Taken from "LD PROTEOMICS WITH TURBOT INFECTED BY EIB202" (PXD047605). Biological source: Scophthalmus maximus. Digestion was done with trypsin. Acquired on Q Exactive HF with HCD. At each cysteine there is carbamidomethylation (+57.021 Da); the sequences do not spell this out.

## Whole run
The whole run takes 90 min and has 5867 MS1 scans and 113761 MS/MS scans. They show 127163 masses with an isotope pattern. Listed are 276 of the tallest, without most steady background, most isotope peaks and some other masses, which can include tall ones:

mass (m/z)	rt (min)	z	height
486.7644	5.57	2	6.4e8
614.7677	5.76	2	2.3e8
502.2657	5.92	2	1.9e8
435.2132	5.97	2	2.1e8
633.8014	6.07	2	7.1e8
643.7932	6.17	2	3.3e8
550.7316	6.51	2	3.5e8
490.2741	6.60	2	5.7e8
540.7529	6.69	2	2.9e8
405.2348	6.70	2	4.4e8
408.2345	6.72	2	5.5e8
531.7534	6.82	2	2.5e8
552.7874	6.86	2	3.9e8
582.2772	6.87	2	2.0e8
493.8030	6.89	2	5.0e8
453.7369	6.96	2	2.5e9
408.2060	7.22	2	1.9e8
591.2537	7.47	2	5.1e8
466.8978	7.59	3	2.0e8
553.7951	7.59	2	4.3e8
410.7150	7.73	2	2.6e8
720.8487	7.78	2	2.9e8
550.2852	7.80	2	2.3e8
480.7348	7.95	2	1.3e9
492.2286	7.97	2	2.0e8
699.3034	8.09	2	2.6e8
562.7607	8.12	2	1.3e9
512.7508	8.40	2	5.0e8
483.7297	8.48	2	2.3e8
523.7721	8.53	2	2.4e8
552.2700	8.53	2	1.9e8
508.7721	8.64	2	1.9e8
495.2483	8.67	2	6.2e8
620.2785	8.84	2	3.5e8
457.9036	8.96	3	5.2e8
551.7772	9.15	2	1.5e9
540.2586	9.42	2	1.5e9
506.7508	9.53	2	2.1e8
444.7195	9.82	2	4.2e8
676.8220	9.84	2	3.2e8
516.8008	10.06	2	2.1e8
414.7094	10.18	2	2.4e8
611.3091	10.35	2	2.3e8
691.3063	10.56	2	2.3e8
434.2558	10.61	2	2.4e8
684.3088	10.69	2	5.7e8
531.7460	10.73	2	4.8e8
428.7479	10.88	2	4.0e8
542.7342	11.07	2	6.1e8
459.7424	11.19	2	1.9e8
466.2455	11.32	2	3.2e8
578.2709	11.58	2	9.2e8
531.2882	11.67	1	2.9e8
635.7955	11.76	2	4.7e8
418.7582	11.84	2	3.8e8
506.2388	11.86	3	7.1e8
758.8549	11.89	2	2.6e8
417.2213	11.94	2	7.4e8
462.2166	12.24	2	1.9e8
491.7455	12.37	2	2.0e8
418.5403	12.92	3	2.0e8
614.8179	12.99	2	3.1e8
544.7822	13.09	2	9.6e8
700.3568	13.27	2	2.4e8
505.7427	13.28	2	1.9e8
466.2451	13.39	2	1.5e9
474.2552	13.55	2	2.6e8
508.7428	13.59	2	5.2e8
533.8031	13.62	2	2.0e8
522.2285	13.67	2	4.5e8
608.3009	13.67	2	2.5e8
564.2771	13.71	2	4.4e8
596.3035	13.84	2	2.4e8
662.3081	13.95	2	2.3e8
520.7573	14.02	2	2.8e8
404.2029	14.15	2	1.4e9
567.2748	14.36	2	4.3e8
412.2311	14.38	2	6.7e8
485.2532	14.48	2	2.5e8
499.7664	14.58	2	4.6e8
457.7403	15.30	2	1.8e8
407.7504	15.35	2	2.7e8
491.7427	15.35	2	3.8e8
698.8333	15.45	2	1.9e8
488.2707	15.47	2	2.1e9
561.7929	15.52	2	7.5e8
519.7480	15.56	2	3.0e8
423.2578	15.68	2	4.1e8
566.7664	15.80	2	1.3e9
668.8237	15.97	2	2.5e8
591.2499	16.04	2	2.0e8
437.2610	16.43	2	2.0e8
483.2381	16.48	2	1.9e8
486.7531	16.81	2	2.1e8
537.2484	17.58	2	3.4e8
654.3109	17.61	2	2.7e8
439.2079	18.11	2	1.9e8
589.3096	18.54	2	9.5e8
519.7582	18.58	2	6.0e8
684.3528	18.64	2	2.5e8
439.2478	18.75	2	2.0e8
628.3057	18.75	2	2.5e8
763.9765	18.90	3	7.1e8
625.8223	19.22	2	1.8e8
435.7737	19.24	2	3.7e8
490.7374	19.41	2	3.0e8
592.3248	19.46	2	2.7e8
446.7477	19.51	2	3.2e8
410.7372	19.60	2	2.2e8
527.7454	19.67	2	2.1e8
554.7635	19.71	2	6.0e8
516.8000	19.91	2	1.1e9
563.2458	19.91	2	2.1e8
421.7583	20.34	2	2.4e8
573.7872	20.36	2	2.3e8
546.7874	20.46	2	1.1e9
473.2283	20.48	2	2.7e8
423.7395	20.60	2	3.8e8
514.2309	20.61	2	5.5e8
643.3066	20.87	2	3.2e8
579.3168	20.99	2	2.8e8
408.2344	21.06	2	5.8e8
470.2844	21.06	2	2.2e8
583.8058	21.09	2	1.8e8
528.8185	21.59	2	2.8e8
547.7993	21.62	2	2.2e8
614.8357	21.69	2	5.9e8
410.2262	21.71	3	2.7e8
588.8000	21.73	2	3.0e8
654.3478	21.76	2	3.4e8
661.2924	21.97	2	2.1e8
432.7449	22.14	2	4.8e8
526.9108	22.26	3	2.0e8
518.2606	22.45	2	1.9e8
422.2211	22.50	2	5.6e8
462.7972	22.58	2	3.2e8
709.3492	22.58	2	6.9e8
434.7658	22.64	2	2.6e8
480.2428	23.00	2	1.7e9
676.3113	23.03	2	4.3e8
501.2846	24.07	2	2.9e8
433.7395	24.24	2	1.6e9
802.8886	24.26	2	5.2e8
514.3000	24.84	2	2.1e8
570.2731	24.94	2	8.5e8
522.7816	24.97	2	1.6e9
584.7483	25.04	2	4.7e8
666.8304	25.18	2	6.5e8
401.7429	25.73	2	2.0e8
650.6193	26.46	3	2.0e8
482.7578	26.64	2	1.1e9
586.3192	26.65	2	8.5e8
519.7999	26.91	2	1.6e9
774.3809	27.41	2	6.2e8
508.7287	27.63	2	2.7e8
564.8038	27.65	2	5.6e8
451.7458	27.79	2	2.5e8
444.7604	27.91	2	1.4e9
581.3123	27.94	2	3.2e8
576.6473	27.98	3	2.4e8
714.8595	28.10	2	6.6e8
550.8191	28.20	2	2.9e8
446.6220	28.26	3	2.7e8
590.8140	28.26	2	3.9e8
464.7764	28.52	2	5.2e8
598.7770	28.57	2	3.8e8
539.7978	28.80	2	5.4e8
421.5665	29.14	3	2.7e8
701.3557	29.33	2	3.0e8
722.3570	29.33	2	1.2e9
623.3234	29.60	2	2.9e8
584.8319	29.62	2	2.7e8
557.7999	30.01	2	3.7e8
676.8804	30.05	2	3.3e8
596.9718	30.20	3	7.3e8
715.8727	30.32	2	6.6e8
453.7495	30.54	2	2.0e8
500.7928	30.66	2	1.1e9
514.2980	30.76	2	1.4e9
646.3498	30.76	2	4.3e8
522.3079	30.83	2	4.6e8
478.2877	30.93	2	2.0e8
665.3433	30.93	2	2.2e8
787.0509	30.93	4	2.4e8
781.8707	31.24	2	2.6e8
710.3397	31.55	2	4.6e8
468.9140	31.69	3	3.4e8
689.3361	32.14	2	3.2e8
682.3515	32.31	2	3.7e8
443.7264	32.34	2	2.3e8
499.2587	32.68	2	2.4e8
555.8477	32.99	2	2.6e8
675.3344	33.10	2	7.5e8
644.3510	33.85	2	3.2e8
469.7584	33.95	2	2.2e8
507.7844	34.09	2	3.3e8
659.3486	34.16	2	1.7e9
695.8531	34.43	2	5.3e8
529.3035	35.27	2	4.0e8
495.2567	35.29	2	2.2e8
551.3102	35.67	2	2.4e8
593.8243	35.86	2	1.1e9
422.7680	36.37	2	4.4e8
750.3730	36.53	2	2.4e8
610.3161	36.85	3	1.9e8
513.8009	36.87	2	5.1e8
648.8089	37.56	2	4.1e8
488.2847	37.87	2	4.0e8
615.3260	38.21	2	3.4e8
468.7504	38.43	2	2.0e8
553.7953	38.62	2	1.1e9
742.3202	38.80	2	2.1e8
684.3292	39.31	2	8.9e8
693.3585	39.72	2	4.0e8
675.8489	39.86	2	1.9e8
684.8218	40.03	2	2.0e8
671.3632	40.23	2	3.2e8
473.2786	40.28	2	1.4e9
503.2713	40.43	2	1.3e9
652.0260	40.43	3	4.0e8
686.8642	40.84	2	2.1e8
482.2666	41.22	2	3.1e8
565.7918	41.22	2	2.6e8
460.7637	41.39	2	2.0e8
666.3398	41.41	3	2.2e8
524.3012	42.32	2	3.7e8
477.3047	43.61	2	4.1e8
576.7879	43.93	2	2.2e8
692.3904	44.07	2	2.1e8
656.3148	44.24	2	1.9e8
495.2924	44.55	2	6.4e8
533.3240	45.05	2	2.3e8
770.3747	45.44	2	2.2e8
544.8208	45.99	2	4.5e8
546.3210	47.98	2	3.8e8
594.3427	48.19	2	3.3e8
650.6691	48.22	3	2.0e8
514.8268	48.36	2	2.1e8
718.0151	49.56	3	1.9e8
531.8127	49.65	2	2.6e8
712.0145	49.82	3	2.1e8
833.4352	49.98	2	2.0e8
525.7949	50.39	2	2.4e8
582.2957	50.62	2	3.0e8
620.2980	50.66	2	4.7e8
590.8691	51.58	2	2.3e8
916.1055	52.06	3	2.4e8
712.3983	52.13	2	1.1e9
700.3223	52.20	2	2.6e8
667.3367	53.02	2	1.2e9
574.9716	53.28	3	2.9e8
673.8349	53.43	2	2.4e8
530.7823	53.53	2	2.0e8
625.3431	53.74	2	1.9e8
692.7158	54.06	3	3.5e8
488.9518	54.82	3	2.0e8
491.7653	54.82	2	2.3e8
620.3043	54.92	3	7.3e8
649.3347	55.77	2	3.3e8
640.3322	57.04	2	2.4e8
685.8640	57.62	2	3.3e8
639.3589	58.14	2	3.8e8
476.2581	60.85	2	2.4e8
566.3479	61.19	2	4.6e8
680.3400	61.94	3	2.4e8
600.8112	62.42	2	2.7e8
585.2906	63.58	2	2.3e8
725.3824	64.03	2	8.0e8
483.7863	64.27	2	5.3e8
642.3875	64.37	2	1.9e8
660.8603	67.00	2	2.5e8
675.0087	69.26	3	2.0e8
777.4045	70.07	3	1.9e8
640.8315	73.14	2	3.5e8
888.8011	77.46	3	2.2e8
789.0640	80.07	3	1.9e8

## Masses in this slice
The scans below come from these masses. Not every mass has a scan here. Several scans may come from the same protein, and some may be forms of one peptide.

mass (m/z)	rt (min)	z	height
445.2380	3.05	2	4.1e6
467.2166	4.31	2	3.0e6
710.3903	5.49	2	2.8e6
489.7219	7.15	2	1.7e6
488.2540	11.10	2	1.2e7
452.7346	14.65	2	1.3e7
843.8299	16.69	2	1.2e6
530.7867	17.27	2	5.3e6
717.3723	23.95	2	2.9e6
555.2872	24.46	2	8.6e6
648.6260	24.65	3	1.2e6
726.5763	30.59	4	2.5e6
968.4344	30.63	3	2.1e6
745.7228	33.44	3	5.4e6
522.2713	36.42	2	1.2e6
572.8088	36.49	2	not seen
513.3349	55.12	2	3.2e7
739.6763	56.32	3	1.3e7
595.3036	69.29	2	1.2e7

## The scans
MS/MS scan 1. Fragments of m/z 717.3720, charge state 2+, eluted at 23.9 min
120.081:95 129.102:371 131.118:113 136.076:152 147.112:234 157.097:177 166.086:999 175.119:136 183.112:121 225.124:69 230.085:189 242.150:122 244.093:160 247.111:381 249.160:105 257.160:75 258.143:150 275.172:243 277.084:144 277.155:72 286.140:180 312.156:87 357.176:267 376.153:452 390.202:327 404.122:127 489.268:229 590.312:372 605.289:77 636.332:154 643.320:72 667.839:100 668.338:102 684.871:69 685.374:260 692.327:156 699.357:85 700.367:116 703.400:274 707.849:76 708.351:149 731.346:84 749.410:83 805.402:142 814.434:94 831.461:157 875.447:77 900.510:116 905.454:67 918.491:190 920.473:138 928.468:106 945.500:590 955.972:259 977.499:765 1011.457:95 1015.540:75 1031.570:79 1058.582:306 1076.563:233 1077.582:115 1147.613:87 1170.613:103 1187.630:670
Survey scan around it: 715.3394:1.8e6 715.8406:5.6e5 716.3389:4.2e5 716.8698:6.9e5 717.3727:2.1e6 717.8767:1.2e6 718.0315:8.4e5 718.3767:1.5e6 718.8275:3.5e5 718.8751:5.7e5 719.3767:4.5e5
Peak labels: 129.102 [y1-H2O], 147.112 [y1], 183.112 [b2-CH4SO], 242.150 [int. QL], 244.093 [int. DQ], 247.111 [b2], 257.160 [y2-H2O], 258.143 [y2-NH3], 275.172 [y2], 277.084 [int. M(+15.99)E], 312.156 [b3-CH4SO], 357.176 [int. ELN], 376.153 [b3], 390.202 [y3], 489.268 [y4], 590.312 [y5], 667.839 [y11++], 668.338 [y11++ 13C], 685.374 [precursor-CH4SO++], 703.400 [y6], 708.351 [precursor-H2O++], 731.346 [b6], 814.434 [y7-NH3], 831.461 [y7], 928.468 [y8-NH3], 945.500 [y8], 1058.582 [y9], 1170.613 [y10-NH3], 1187.630 [y10]
Possible peptides:
* VM(+15.99)ELNQLTVDQK (99%)

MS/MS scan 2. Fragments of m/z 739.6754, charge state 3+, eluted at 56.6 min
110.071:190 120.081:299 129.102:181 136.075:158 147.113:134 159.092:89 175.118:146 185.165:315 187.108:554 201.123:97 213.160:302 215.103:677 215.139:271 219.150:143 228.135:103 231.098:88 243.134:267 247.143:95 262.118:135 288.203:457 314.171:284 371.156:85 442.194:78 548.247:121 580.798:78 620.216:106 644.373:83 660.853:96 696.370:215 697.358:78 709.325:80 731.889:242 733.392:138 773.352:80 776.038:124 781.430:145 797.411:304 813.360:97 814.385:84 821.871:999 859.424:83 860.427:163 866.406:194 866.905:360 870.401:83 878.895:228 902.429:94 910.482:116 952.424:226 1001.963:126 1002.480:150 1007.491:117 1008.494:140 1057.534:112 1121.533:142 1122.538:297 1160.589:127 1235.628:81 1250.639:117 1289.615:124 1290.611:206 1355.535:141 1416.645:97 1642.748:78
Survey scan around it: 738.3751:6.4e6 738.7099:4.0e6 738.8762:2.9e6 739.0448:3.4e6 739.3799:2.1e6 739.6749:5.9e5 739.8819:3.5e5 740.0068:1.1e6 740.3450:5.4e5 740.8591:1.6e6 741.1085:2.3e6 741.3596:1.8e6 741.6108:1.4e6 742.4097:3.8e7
Peak labels: 110.071 [immonium H], 120.081 [immonium F], 175.118 [y1], 187.108 [a2], 215.103 [b2], 219.150 [int. VF-CO], 247.143 [int. VF], 262.118 [int. FN], 288.203 [y2], 314.171 [b3], 644.373 [y5], 773.352 [y12++], 781.430 [y6], 813.360 [y13-NH3++], 821.871 [y13++], 878.895 [y14++], 910.482 [y7], 952.424 [y15++], 1001.963 [y16++], 1057.534 [y8], 1416.645 [y11], 1642.748 [y13]
Possible peptides:
* DVVFNPEDDEFEHQLDLR (99%)

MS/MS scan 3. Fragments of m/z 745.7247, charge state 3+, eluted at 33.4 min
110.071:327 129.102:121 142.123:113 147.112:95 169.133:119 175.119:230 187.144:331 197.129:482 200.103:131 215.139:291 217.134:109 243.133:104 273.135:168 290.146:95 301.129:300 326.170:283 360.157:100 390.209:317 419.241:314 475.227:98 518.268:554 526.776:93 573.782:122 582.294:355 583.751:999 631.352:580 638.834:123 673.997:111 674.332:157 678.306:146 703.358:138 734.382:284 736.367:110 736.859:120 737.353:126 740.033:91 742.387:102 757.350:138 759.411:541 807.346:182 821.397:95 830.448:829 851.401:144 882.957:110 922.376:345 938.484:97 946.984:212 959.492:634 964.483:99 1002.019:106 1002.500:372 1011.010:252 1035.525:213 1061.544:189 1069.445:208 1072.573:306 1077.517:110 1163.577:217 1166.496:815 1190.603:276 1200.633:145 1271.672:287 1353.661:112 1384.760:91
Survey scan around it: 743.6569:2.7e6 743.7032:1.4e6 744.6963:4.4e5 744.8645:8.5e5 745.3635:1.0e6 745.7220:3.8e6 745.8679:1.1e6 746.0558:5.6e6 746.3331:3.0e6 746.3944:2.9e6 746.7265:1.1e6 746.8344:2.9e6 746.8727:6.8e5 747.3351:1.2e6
Peak labels: 110.071 [immonium H], 175.119 [y1], 187.144 [a2], 197.129 [b2-H2O], 200.103 [int. AQ], 215.139 [b2], 243.133 [int. LE], 326.170 [b3-NH3], 390.209 [y3], 518.268 [y4], 573.782 [b10-NH3++], 582.294 [b10++], 631.352 [y5], 638.834 [b11++], 703.358 [b12++], 742.387 [y6-NH3], 759.411 [y6], 830.448 [y7], 851.401 [b7], 946.984 [y16++], 959.492 [y8], 964.483 [b8], 1002.500 [y17-NH3++], 1011.010 [y17++], 1035.525 [b9], 1061.544 [y18++], 1072.573 [y9], 1163.577 [b10], 1200.633 [y10], 1271.672 [y11], 1384.760 [y12]
Possible peptides:
* LTQENQHIAQLEAQLQSQR (99%)
Probable co-eluting peptide: HYLDDIPSNAAFK, charge 2, m/z 745.87; its peaks: 147.112 [y1], 301.129 [b2], 734.382 [y7], 757.350 [b6], 1077.517 [y10], 1190.603 [y11], 1353.661 [y12]

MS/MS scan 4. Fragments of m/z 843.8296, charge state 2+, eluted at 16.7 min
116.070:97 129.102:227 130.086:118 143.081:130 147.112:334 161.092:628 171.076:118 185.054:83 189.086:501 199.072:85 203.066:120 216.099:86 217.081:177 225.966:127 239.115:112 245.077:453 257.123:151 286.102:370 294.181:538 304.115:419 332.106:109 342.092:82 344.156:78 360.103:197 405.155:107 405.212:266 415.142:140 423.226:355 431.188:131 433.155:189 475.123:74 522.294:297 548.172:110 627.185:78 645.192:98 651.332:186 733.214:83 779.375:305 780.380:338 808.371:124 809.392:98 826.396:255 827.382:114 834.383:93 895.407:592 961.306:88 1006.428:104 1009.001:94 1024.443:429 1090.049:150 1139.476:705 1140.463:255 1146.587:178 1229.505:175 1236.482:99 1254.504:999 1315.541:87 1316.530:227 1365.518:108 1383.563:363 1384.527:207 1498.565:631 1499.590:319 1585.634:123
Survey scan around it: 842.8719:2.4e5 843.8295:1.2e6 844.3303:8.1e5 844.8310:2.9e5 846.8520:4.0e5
Peak labels: 129.102 [y1-H2O], 130.086 [y1-NH3], 147.112 [y1], 161.092 [a2], 171.076 [b2-H2O], 185.054 [int. SD-H2O], 189.086 [b2], 203.066 [int. SD], 217.081 [int. DE-CO], 245.077 [int. DE], 286.102 [b3-H2O], 294.181 [y2], 304.115 [b3], 342.092 [int. DED-H2O], 360.103 [int. DED], 405.212 [y3-H2O], 415.142 [b4-H2O], 423.226 [y3], 433.155 [b4], 522.294 [y4], 645.192 [b6-H2O], 651.332 [y5], 780.380 [y6], 895.407 [y7], 1006.428 [y8-H2O], 1024.443 [y8], 1139.476 [y9], 1236.482 [y10-H2O], 1254.504 [y10], 1365.518 [y11-H2O], 1383.563 [y11], 1498.565 [y12], 1585.634 [y13]
Possible peptides:
* TSDEDDEDEEVEFK (99%)

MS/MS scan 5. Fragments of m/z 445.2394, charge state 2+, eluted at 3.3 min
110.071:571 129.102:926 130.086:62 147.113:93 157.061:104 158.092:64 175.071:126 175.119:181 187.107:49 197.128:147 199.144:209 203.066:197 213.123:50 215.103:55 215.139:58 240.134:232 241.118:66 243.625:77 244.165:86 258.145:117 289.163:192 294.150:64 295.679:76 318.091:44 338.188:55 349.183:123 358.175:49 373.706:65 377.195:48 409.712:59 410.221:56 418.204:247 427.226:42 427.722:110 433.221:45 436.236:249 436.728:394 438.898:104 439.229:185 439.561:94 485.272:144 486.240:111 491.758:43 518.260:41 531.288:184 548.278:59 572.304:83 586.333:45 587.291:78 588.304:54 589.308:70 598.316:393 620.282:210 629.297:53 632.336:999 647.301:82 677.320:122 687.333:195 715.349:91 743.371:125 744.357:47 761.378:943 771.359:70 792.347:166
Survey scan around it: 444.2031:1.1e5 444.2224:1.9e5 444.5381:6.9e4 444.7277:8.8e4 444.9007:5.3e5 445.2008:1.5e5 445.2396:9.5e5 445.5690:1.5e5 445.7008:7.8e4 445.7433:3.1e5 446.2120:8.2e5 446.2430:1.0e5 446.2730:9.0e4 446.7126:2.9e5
Peak labels: 158.092 [y1-NH3], 175.119 [y1], 197.128 [int. TI-H2O], 215.139 [int. TI], 240.134 [b2-H2O], 241.118 [b2-NH3], 258.145 [b2], 289.163 [y3], 349.183 [b7-H2O++], 418.204 [y4], 436.236 [precursor-H2O++], 436.728 [precursor-NH3++], 531.288 [y5], 632.336 [y6], 743.371 [y7-H2O], 744.357 [y7-NH3], 761.378 [y7]
Possible peptides:
* KETIEGGR (99%)
Probable co-eluting peptide: SDDSPGSPK, charge 2, m/z 445.20; its peaks: 147.113 [y1], 203.066 [b2], 244.165 [y2], 318.091 [b3], 485.272 [y5], 572.304 [y6], 687.333 [y7]

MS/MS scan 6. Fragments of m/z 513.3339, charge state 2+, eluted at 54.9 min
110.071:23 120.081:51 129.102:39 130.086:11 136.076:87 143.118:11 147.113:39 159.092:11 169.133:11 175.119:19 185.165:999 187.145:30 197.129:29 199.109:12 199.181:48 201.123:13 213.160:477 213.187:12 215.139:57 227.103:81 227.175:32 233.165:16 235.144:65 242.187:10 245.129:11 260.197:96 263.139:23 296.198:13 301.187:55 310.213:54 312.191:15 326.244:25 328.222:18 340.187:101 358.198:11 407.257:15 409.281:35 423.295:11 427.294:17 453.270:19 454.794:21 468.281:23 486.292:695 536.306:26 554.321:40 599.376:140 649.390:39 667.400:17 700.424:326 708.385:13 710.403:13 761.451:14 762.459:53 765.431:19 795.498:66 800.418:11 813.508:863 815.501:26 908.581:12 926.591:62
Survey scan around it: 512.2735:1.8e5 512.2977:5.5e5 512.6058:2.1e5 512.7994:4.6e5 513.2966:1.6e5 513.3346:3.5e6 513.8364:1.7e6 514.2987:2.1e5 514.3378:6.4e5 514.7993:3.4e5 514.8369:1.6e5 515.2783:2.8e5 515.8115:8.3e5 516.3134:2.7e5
Peak labels: 129.102 [y1-H2O], 130.086 [y1-NH3], 147.113 [y1], 185.165 [a2], 187.145 [int. LT-CO], 197.129 [int. LT-H2O], 199.109 [int. PE-CO], 199.181 [int. IL-CO], 213.160 [b2], 215.139 [int. LT], 227.103 [int. PE], 227.175 [int. IL], 242.187 [y2-H2O], 260.197 [y2], 310.213 [int. ILT-H2O], 312.191 [int. TIP], 326.244 [b3], 328.222 [int. ILT], 340.187 [int. IPE], 407.257 [y7++], 409.281 [b4-H2O], 427.294 [b4], 453.270 [int. IPEI], 454.794 [y8-H2O++], 468.281 [y4-H2O], 486.292 [y4], 599.376 [y5], 700.424 [y6], 795.498 [y7-H2O], 813.508 [y7], 908.581 [y8-H2O], 926.591 [y8]
Possible peptides:
* VILTIPEIK (99%)

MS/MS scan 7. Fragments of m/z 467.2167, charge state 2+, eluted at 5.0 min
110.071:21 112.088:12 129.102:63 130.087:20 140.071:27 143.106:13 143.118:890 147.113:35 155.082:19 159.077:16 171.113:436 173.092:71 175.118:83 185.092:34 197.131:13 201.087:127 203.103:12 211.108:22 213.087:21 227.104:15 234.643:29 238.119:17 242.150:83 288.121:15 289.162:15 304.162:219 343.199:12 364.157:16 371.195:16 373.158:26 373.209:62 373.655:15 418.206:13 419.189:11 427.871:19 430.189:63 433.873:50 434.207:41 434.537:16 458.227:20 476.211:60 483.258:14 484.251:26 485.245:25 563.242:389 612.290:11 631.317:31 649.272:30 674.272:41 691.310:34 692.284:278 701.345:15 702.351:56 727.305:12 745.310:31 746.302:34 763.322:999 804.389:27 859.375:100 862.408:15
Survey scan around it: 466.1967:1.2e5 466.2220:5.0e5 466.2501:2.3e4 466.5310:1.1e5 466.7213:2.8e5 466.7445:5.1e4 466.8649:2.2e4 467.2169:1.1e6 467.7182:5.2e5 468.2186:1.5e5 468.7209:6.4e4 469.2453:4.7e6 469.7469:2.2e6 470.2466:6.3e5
Peak labels: 112.088 [immonium R-NH3], 143.118 [a2], 171.113 [b2], 173.092 [int. AE-CO], 175.118 [y1], 201.087 [int. AE], 242.150 [b3], 288.121 [int. AES], 304.162 [y2], 343.199 [a4], 371.195 [b4], 373.158 [y7-H2O++], 373.655 [y7-NH3++], 419.189 [y3], 458.227 [b5], 476.211 [y4], 563.242 [y5], 674.272 [y6-H2O], 692.284 [y6], 745.310 [y7-H2O], 746.302 [y7-NH3], 763.322 [y7]
Possible peptides:
* AVAESGDER (99%)

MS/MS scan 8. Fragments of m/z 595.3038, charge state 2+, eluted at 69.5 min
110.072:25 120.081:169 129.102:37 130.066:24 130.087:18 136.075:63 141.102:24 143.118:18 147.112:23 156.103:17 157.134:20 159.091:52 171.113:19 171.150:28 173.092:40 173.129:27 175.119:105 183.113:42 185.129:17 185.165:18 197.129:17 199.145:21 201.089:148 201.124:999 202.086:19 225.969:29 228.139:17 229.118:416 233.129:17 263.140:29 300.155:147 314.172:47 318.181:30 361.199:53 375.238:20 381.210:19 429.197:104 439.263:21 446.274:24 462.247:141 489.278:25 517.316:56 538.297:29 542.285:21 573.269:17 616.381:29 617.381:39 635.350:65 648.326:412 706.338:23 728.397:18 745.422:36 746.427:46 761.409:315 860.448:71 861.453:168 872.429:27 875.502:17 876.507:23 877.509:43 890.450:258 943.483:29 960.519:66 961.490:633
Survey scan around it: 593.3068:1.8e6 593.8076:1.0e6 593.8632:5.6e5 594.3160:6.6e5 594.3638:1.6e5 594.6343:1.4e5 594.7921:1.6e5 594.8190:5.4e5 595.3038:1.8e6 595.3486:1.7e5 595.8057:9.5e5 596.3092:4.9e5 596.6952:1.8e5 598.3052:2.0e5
Peak labels: 157.134 [int. IA-CO], 159.091 [immonium W], 173.092 [int. AE-CO], 175.119 [y1], 185.129 [int. IA], 201.089 [int. AE], 201.124 [a2], 229.118 [b2], 300.155 [b3], 314.172 [int. IAE], 361.199 [y2], 381.210 [y5++], 429.197 [b4], 462.247 [y3], 542.285 [b5], 648.326 [y4], 761.409 [y5], 890.450 [y6], 943.483 [y7-H2O], 961.490 [y7]
Possible peptides:
* DIAELWTWR (99%)

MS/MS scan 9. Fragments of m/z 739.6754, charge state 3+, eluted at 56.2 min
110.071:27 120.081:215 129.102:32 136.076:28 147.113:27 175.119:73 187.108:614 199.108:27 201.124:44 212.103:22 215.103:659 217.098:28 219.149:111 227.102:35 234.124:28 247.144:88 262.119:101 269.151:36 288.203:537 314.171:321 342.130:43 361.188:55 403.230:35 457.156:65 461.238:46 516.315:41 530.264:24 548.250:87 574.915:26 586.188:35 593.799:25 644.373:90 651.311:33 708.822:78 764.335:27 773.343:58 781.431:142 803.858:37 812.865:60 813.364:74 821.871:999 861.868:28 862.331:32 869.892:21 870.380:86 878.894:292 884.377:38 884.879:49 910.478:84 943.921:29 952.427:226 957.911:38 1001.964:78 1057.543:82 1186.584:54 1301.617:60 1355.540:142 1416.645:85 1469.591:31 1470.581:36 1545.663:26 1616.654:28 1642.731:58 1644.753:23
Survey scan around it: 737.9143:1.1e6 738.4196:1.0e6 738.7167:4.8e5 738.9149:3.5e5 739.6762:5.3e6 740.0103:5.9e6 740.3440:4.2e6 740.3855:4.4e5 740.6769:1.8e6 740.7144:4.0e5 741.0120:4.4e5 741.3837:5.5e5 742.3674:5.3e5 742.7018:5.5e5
The same precursor as scan 2 and at about the same time. The peaks in common include that scan's y8, y11, y12++, y13, y13++, y14++, y15++ and y16++.
Peak labels: 110.071 [immonium H], 120.081 [immonium F], 175.119 [y1], 187.108 [a2], 199.108 [int. PE-CO], 212.103 [int. NP], 215.103 [b2], 219.149 [int. VF-CO], 227.102 [int. PE], 234.124 [int. FN-CO], 247.144 [int. VF], 262.119 [int. FN], 288.203 [y2], 314.171 [b3], 342.130 [int. PED], 361.188 [int. VFN], 403.230 [y3], 457.156 [int. PEDD], 461.238 [b4], 516.315 [y4], 593.799 [y9++], 644.373 [y5], 651.311 [y10++], 708.822 [y11++], 764.335 [y12-H2O++], 773.343 [y12++], 781.431 [y6], 812.865 [y13-H2O++], 813.364 [y13-NH3++], 821.871 [y13++], 869.892 [y14-H2O++], 870.380 [y14-NH3++], 878.894 [y14++], 910.478 [y7], 943.921 [y15-NH3++], 952.427 [y15++], 1001.964 [y16++], 1057.543 [y8], 1186.584 [y9], 1301.617 [y10], 1416.645 [y11], 1642.731 [y13]
Possible peptides:
* DVVFNPEDDEFEHQLDLR (99%)

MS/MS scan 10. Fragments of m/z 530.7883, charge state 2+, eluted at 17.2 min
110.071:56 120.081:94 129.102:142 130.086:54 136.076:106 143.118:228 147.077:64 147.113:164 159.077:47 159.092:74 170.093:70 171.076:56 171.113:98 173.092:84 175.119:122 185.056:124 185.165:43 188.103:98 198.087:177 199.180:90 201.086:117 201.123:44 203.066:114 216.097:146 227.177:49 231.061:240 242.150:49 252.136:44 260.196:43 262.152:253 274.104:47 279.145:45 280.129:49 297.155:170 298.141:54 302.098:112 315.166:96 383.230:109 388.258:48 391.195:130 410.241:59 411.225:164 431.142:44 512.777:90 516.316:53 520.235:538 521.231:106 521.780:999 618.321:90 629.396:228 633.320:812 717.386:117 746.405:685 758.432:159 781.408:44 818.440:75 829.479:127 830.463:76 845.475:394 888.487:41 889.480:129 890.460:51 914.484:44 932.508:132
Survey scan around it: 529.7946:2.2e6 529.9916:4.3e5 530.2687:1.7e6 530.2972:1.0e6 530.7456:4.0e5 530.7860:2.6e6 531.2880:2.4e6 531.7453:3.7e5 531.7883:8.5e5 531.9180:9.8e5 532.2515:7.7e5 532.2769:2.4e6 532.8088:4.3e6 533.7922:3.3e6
Peak labels: 175.119 [y1], 188.103 [a2], 198.087 [b2-H2O], 199.180 [int. LL-CO], 216.097 [b2], 227.177 [int. LL], 262.152 [y2], 297.155 [b3-H2O], 298.141 [b3-NH3], 315.166 [b3], 391.195 [y3], 410.241 [b4-H2O], 411.225 [b4-NH3], 520.235 [y4], 521.780 [precursor-H2O++], 633.320 [y5], 746.405 [y6], 781.408 [b7-H2O], 845.475 [y7], 914.484 [y8-H2O], 932.508 [y8]
Possible peptides:
* QSVLLEESR (99%)
Probable co-eluting peptide: DDAELQQLK, charge 2, m/z 530.27; its peaks: 147.113 [y1], 231.061 [b2], 260.196 [y2], 302.098 [b3], 388.258 [y3], 431.142 [b4], 516.316 [y4], 629.396 [y5], 829.479 [y7]

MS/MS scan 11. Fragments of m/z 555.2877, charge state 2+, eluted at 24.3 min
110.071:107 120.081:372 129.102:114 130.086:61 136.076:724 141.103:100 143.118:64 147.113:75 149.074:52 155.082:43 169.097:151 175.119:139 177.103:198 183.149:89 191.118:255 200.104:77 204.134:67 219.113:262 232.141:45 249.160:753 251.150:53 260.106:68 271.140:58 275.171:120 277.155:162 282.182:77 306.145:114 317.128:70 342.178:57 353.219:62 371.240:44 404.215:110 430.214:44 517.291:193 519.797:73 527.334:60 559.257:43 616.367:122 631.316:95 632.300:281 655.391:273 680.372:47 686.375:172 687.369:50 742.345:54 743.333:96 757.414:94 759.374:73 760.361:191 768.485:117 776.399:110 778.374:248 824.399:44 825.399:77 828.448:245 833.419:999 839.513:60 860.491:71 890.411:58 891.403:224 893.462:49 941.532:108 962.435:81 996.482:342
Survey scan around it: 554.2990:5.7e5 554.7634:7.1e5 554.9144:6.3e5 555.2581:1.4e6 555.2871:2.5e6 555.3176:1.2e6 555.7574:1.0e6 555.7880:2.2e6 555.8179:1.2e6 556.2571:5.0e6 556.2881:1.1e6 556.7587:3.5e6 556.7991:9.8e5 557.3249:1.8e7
Peak labels: 129.102 [y1-H2O], 130.086 [y1-NH3], 136.076 [immonium Y], 147.113 [y1], 204.134 [y2], 249.160 [a2], 260.106 [int. CV], 275.171 [y3], 277.155 [b2], 317.128 [int. GCV], 404.215 [y4], 430.214 [int. GCVL], 616.367 [y6], 759.374 [y7-NH3], 776.399 [y7], 833.419 [y8], 996.482 [y9]
Possible peptides:
* LYGCVLEAGK (99%)

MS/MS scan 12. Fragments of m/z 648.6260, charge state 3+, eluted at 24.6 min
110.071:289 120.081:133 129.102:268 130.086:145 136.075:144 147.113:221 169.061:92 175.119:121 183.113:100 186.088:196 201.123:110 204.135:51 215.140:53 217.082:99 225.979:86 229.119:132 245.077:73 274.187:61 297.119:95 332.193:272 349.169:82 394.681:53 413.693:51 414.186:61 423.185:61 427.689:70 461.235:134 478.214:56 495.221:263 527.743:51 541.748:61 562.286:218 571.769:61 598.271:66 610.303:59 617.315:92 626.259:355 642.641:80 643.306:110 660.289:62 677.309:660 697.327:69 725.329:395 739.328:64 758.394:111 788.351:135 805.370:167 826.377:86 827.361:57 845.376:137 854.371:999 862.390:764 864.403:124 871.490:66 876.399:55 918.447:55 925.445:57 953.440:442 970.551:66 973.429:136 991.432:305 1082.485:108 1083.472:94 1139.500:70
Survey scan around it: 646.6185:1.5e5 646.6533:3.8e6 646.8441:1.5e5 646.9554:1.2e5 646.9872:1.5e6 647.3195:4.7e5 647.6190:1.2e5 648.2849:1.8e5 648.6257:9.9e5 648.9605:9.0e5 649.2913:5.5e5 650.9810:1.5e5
Peak labels: 110.071 [immonium H], 129.102 [y1-H2O], 130.086 [y1-NH3], 147.113 [y1], 186.088 [int. GQ], 201.123 [int. VE-CO], 217.082 [a2], 229.119 [int. VE], 245.077 [b2], 332.193 [y3], 423.185 [y8-NH3++], 427.689 [b7++], 461.235 [y4], 495.221 [b4], 541.748 [b9++], 562.286 [y5], 626.259 [b5], 660.289 [y6-NH3], 677.309 [y6], 725.329 [b6], 805.370 [y7], 826.377 [a7], 854.371 [b7], 862.390 [y8], 925.445 [a8], 953.440 [b8], 973.429 [y9-H2O], 991.432 [y9], 1082.485 [b9], 1139.500 [b10]
Possible peptides:
* DELHMVEVEGQDTEGQK (99%)

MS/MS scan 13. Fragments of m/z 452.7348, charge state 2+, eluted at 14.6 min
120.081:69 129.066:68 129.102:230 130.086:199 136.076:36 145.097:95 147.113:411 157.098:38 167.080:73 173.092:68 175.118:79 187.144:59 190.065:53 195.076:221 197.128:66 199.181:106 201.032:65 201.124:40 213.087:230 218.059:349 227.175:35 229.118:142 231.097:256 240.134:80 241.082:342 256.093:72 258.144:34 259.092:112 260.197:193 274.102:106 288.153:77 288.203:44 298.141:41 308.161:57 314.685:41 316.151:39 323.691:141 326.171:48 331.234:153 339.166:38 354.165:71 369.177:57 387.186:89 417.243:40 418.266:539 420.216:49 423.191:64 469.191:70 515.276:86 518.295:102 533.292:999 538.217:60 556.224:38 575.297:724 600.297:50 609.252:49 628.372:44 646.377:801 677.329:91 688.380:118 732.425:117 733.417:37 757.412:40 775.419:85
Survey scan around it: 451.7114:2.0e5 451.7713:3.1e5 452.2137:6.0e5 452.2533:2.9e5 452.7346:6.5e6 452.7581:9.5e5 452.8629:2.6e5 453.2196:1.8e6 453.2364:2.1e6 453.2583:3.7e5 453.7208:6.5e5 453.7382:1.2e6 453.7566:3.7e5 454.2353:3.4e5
Peak labels: 129.102 [y1-H2O], 130.086 [y1-NH3], 147.113 [y1], 201.124 [y4-NH3++], 229.118 [int. LD], 231.097 [a2], 241.082 [b2-H2O], 256.093 [int. DSA-H2O], 258.144 [y5-H2O++], 259.092 [b2], 260.197 [y2], 274.102 [int. DSA], 298.141 [int. LDS-H2O], 314.685 [y6-H2O++], 316.151 [int. LDS], 323.691 [y6++], 331.234 [y3], 354.165 [b3-H2O], 387.186 [int. LDSA], 418.266 [y4], 469.191 [b4-H2O], 533.292 [y5], 556.224 [b5-H2O], 628.372 [y6-H2O], 646.377 [y6], 757.412 [y7-H2O], 775.419 [y7]
Possible peptides:
* EELDSALK (99%)

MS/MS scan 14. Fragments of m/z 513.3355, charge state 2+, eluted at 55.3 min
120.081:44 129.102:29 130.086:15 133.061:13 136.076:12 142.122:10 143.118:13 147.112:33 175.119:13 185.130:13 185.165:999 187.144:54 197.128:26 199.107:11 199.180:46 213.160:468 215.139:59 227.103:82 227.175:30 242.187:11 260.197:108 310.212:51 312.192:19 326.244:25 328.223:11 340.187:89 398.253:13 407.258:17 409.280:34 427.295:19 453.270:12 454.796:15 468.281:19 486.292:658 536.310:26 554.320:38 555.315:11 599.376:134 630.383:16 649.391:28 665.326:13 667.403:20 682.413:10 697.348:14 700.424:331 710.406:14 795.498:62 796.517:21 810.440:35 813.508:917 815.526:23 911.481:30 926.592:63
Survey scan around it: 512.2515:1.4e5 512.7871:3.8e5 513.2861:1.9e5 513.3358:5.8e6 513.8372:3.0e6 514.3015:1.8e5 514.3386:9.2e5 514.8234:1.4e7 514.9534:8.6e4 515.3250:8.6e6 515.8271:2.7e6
Same precursor as scan 6 and at about the same time. The peaks in common include scan 6's y1, y2, y4, y5, y6, y7, y7++ and y8.
Peak labels: 129.102 [y1-H2O], 130.086 [y1-NH3], 147.112 [y1], 185.165 [a2], 187.144 [int. LT-CO], 197.128 [int. LT-H2O], 199.107 [int. PE-CO], 199.180 [int. IL-CO], 213.160 [b2], 215.139 [int. LT], 227.103 [int. PE], 227.175 [int. IL], 242.187 [y2-H2O], 260.197 [y2], 310.212 [int. ILT-H2O], 312.192 [int. TIP], 326.244 [b3], 328.223 [int. ILT], 340.187 [int. IPE], 398.253 [y7-H2O++], 407.258 [y7++], 409.280 [b4-H2O], 427.295 [b4], 453.270 [int. IPEI], 454.796 [y8-H2O++], 468.281 [y4-H2O], 486.292 [y4], 599.376 [y5], 682.413 [y6-H2O], 700.424 [y6], 795.498 [y7-H2O], 813.508 [y7], 926.592 [y8]
Possible peptides:
* VILTIPEIK (99%)

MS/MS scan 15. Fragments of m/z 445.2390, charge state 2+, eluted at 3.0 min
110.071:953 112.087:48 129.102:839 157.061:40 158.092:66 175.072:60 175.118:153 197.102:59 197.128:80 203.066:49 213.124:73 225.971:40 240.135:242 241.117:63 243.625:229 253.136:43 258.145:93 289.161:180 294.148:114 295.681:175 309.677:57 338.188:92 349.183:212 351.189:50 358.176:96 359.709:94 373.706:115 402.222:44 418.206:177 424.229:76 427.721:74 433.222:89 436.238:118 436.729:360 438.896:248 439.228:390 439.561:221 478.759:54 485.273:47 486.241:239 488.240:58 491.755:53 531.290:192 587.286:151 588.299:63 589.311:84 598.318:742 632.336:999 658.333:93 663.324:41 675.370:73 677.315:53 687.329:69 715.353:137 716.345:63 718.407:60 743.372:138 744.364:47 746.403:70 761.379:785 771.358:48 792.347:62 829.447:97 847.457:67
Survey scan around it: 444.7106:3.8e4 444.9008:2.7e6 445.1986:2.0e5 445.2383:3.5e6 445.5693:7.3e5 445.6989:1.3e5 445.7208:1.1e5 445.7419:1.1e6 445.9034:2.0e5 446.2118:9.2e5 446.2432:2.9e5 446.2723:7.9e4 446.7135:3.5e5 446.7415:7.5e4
The same precursor as scan 5 and at about the same time. Shared peaks include that scan's b2, y1, y3, y4, y5, y6 and y7.
Peak labels: 112.087 [immonium R-NH3], 158.092 [y1-NH3], 175.118 [y1], 240.135 [b2-H2O], 241.117 [b2-NH3], 258.145 [b2], 289.161 [y3], 349.183 [b7-H2O++], 418.206 [y4], 436.238 [precursor-H2O++], 436.729 [precursor-NH3++], 531.290 [y5], 632.336 [y6], 658.333 [b6], 715.353 [b7], 743.372 [y7-H2O], 744.364 [y7-NH3], 761.379 [y7]
Possible peptides:
* KETIEGGR (99%)

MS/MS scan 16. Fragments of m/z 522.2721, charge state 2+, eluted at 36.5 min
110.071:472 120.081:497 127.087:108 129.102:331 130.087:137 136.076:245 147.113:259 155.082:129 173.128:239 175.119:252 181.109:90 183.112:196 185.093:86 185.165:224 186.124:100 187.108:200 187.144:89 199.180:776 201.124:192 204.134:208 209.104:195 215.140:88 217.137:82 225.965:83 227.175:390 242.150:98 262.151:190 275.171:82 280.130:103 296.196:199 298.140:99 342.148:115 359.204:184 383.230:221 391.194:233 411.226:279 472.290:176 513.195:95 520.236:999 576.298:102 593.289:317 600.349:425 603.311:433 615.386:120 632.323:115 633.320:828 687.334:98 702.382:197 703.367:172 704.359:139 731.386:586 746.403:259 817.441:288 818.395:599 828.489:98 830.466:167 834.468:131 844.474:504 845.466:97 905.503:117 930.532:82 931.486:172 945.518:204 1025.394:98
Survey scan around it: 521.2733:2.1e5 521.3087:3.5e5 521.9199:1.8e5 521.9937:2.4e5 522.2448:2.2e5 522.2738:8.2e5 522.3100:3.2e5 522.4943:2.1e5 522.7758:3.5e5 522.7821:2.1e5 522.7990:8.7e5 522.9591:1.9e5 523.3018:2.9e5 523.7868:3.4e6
Against scan 10, the neutral mass is about 17.03 Da lighter. Recurring here: that scan's y1, y2, y3, y4, y5, y6 and y7. Moved by the same mass: that scan's b3 to 298.140.
Peak labels: 175.119 [y1], 262.151 [y2], 280.130 [b3-H2O], 298.140 [b3], 383.230 [a4], 391.194 [y3], 411.226 [b4], 520.236 [y4], 633.320 [y5], 746.403 [y6], 845.466 [y7]
Possible peptides:
* (-17.03)-QSVLLEESR (99%)
Probable co-eluting peptide: VTLMQLPSR, charge 2, m/z 522.80; its peaks: 201.124 [b2], 359.204 [y3], 472.290 [y4], 600.349 [y5], 731.386 [y6], 844.474 [y7], 945.518 [y8]

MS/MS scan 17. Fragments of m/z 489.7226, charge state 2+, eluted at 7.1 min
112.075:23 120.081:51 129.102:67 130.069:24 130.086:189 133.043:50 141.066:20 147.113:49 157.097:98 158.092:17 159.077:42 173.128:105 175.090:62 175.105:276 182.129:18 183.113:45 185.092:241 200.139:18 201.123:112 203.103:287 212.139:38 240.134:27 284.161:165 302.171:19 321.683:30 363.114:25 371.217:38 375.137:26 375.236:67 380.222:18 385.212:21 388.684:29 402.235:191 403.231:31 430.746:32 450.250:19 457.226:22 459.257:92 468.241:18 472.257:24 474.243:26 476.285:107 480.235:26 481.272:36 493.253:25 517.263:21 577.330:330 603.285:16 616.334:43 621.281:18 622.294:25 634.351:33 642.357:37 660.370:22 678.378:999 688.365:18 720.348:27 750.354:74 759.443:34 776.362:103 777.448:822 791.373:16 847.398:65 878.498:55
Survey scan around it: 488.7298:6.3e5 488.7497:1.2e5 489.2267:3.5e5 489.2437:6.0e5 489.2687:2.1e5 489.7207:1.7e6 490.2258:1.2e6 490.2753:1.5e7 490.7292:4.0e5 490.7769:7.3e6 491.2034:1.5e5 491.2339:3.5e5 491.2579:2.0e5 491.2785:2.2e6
Peak labels: 129.102 [y1-H2O], 130.086 [y1-NH3], 133.043 [immonium C(cam)], 147.113 [y1], 175.090 [a2], 363.114 [b3], 385.212 [y4-NH3], 388.684 [y7++], 402.235 [y4], 517.263 [y5], 616.334 [y6], 776.362 [y7], 847.398 [y8]
Possible peptides:
* MACVDPGTK (90%)
Probable co-eluting peptide: TTVTTTTVR, charge 2, m/z 490.27; its peaks: 203.103 [b2], 302.171 [b3], 375.236 [y3], 476.285 [y4], 577.330 [y5], 678.378 [y6], 777.448 [y7], 878.498 [y8]

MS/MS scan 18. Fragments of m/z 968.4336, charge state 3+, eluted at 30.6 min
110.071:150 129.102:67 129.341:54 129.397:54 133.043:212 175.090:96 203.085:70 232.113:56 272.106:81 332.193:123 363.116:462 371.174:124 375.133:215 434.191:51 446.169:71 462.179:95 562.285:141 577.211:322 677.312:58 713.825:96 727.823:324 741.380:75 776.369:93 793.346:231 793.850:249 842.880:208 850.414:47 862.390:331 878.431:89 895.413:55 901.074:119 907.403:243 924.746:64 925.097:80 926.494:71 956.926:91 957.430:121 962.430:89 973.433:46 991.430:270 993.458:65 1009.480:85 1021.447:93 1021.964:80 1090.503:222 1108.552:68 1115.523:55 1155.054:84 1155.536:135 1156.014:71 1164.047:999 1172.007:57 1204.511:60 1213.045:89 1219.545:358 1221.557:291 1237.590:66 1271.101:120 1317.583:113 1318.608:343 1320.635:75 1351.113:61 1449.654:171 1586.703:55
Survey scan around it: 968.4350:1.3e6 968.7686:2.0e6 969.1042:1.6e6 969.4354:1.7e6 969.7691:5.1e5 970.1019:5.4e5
Relative to scan 12, this peptide measures about 959.42 Da heavier. Recurring here: scan 12's y3, y5, y6, y8 and y9. Moved by the same mass, divided by the ion's charge: that scan's b2 to 1204.511 (b11 here), b7++ to 907.403 (b16++ here), b9++ to 1021.447 (b18++ here).
Peak labels: 110.071 [immonium H], 129.102 [y1-H2O], 133.043 [immonium C(cam)], 175.090 [a2], 203.085 [b2], 332.193 [y3], 363.116 [b3], 375.133 [int. CVD], 434.191 [a4], 446.169 [int. ACVD], 462.179 [b4], 562.285 [y5], 577.211 [b5], 677.312 [y6], 727.823 [b13++], 793.346 [b14++], 793.850 [y14++], 842.880 [b15++], 850.414 [y15++], 862.390 [y8], 901.074 [y24+++], 907.403 [b16++], 956.926 [b17++], 957.430 [b17++ 13C], 962.430 [precursor-H2O+++], 973.433 [y9-H2O], 991.430 [y9], 1021.447 [b18++], 1090.503 [y10], 1115.523 [y20++], 1155.054 [y21-H2O++], 1155.536 [y21-NH3++], 1164.047 [y21++], 1204.511 [b11], 1213.045 [b22-H2O++], 1219.545 [y11], 1221.557 [y22++], 1271.101 [y23++], 1317.583 [b12], 1318.608 [y12], 1351.113 [y24++], 1449.654 [y13], 1586.703 [y14]
Possible peptides:
* MACVDPGTKDELHMVEVEGQDTEGQK (99%)

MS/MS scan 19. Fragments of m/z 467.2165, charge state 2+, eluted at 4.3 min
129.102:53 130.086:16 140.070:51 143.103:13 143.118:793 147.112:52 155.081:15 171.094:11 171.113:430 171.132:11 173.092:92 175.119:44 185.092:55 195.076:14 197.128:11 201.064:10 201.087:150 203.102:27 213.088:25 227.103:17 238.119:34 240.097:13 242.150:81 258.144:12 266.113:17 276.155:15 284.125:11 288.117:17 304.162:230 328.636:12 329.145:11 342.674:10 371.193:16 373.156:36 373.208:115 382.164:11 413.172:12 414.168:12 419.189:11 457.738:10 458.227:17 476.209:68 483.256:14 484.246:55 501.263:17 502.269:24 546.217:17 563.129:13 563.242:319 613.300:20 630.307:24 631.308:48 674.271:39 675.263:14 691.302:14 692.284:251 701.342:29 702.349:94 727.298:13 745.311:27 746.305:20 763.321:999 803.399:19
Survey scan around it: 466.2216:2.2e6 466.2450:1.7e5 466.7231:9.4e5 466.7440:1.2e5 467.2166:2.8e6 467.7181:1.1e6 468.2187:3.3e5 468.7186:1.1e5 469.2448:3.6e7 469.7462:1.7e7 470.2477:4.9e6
Same precursor as scan 7. Shared peaks include that scan's b5, y1, y2, y3, y4, y5, y6 and y7.
Peak labels: 143.118 [a2], 171.113 [b2], 173.092 [int. AE-CO], 175.119 [y1], 201.087 [int. AE], 242.150 [b3], 288.117 [int. AES], 304.162 [y2], 371.193 [b4], 373.156 [y7-H2O++], 382.164 [y7++], 419.189 [y3], 458.227 [b5], 476.209 [y4], 546.217 [y5-NH3], 563.242 [y5], 674.271 [y6-H2O], 675.263 [y6-NH3], 692.284 [y6], 745.311 [y7-H2O], 763.321 [y7]
Possible peptides:
* AVAESGDER (99%)
Probable co-eluting peptide: ETAEQPEK, charge 2, m/z 466.22; its peaks: 147.112 [y1], 276.155 [y2], 373.208 [y3], 501.263 [y4], 630.307 [y5], 701.342 [y6]

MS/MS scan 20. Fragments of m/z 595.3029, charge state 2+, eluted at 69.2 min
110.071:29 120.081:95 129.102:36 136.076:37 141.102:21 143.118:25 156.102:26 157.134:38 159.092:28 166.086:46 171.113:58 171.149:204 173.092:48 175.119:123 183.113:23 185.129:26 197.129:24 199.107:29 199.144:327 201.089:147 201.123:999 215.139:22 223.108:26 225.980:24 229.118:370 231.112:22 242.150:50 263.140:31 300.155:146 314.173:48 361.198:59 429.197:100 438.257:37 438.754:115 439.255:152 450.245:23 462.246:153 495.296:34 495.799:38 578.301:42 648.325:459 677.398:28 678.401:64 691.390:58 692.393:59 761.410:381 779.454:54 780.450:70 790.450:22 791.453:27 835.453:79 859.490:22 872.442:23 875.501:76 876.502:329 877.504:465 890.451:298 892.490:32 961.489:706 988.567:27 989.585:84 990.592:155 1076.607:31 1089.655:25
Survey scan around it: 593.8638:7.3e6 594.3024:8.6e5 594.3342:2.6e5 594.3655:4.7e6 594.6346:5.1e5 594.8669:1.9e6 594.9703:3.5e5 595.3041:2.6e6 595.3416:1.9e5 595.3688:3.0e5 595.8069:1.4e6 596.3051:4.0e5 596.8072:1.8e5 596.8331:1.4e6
The same precursor as scan 8 and at about the same time. The peaks in common include scan 8's b4, y1, y2, y3, y4, y5, y6 and y7.
Peak labels: 157.134 [int. IA-CO], 159.092 [immonium W], 173.092 [int. AE-CO], 175.119 [y1], 185.129 [int. IA], 201.089 [int. AE], 201.123 [a2], 229.118 [b2], 300.155 [b3], 314.173 [int. IAE], 361.198 [y2], 429.197 [b4], 462.246 [y3], 648.325 [y4], 761.410 [y5], 872.442 [y6-H2O], 890.451 [y6], 961.489 [y7]
Possible peptides:
* DIAELWTWR (99%)

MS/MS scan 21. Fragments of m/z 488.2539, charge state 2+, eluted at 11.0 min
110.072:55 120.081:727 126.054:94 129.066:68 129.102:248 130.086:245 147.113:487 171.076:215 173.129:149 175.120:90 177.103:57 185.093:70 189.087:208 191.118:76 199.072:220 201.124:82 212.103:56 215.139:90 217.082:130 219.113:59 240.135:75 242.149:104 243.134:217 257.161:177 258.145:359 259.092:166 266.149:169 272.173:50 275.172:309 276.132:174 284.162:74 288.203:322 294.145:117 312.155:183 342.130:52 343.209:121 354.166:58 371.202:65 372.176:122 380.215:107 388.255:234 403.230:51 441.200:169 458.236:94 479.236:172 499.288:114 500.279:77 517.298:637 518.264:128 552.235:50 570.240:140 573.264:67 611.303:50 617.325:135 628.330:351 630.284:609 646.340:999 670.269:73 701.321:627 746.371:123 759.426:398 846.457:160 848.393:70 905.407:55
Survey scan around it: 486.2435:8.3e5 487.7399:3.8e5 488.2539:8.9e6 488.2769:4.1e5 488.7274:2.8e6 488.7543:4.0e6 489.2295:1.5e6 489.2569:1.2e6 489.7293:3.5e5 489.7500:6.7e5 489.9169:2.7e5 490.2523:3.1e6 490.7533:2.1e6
Peak labels: 129.102 [y1-H2O], 130.086 [y1-NH3], 147.113 [y1], 173.129 [int. SL-CO], 189.087 [a2], 199.072 [b2-H2O], 201.124 [int. SL], 215.139 [int. LE-CO], 217.082 [b2], 242.149 [int. IQ], 243.134 [int. LE], 257.161 [y2-H2O], 258.145 [y2-NH3], 259.092 [int. EE], 275.172 [y2], 312.155 [b3-H2O], 354.166 [int. LEE-H2O], 372.176 [int. LEE], 380.215 [y6++], 388.255 [y3], 441.200 [b4-H2O], 499.288 [y4-H2O], 517.298 [y4], 570.240 [b5-H2O], 628.330 [y5-H2O], 646.340 [y5], 759.426 [y6], 846.457 [y7]
Possible peptides:
* ESLEEIQK (99%)

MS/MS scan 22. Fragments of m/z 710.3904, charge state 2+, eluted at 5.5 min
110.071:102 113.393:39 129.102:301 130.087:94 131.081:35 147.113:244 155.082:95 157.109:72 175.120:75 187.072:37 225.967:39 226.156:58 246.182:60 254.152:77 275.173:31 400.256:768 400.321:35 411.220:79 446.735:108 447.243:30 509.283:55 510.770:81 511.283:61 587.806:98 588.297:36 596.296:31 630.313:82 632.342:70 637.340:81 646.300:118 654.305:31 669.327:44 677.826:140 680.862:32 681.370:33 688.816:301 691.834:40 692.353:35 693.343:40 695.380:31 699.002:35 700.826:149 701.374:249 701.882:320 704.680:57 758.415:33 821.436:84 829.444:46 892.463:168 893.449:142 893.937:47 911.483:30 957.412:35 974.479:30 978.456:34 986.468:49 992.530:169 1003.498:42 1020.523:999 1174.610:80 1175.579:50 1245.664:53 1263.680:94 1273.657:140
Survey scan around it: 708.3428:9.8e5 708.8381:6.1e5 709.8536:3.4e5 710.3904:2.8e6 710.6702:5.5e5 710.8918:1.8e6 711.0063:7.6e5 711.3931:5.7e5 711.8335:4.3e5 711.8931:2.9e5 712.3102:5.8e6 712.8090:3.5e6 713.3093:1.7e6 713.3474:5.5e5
Peak labels: 129.102 [y1-H2O], 130.087 [y1-NH3], 147.113 [y1], 155.082 [int. PG], 246.182 [y2], 254.152 [int. PGV], 400.256 [y4], 411.220 [b9++], 446.735 [b10++], 447.243 [y10-H2O++], 509.283 [b5], 510.770 [b11++], 511.283 [y5-NH3], 587.806 [b13++], 632.342 [y14++], 637.340 [b14++], 701.374 [precursor-H2O++], 701.882 [precursor-NH3++], 821.436 [b9], 892.463 [b10], 911.483 [y10], 992.530 [a11], 1003.498 [b11-NH3], 1020.523 [b11], 1174.610 [b13], 1245.664 [y14-H2O], 1263.680 [y14], 1273.657 [b14]
Possible peptides:
* RPPASPGSAAQPGVK (99%)

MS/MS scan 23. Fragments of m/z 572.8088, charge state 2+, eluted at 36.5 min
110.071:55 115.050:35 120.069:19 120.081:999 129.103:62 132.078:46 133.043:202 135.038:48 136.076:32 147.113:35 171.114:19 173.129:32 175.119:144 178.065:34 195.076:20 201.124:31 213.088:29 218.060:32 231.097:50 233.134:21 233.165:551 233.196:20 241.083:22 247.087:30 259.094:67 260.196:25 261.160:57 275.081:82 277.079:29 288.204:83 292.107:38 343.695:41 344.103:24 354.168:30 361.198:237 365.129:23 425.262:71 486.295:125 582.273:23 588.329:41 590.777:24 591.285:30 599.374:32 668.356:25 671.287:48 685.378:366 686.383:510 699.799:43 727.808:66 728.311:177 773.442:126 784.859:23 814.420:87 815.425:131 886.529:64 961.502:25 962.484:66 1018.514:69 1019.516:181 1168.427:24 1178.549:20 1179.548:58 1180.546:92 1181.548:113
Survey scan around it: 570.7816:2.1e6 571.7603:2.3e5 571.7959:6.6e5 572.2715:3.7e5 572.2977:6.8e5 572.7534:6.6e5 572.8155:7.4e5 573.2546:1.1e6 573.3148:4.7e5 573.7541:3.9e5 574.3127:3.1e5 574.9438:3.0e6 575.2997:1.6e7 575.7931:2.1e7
Peak labels: 129.103 [y1-H2O], 147.113 [y1], 231.097 [a2], 241.083 [b2-H2O], 259.094 [b2], 260.196 [y2], 354.168 [b3-H2O], 486.295 [y4], 599.374 [y5], 773.442 [y7], 886.529 [y8]
Possible peptides:
* EELSSLPELK (90%)
Probable co-eluting peptide: FIGGCCGFEPYHIR, charge 3, m/z 571.59; its peaks: 175.119 [y1], 261.160 [b2], 288.204 [y2], 425.262 [y3], 588.329 [y4], 685.378 [y5], 814.420 [y6], 1018.514 [y8], 1178.549 [y9]

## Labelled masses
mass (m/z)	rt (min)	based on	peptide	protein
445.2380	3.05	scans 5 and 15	KETIEGGR	pbxip1a
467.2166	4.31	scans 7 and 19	AVAESGDER	pbxip1a
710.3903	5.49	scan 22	RPPASPGSAAQPGVK	pbxip1a
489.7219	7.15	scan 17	MACVDPGTK	npm1a
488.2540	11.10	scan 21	ESLEEIQK	pbxip1a
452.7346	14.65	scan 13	EELDSALK	pbxip1a
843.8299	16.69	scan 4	TSDEDDEDEEVEFK	pbxip1a
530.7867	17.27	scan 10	QSVLLEESR	pbxip1a
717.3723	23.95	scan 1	VM(+15.99)ELNQLTVDQK	pbxip1a
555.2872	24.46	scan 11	LYGCVLEAGK	npm1a
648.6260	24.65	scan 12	DELHMVEVEGQDTEGQK	npm1a
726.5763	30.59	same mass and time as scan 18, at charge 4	MACVDPGTKDELHMVEVEGQDTEGQK	npm1a
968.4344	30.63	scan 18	MACVDPGTKDELHMVEVEGQDTEGQK	npm1a
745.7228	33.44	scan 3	LTQENQHIAQLEAQLQSQR	pbxip1a
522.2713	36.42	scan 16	(-17.03)-QSVLLEESR	pbxip1a
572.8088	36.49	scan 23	EELSSLPELK	pbxip1a
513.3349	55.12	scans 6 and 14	VILTIPEIK	npm1a
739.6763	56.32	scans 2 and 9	DVVFNPEDDEFEHQLDLR	npm1a
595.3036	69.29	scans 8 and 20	DIAELWTWR	npm1a

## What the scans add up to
- Scans 1, 3, 4, 5, 7, 10, 13, 15, 16, 19, 21, 22 and 23: 10 peptides of Pre-B-cell leukemia transcription factor-interacting protein 1-like (pbxip1a, A0A8D2ZNY3). These scans cover residues 333-346, 417-452, 466-475, 485-511, 526-533, 541-549 and 567-574 of its 839 residues.
- Scans 2, 6, 8, 9, 11, 12, 14, 17, 18 and 20: 7 peptides of Putative nucleophosmin-like (npm1a, A0A2U9B8P0). These scans cover residues 15-68, 237-245 and 280-288 of its 295 residues.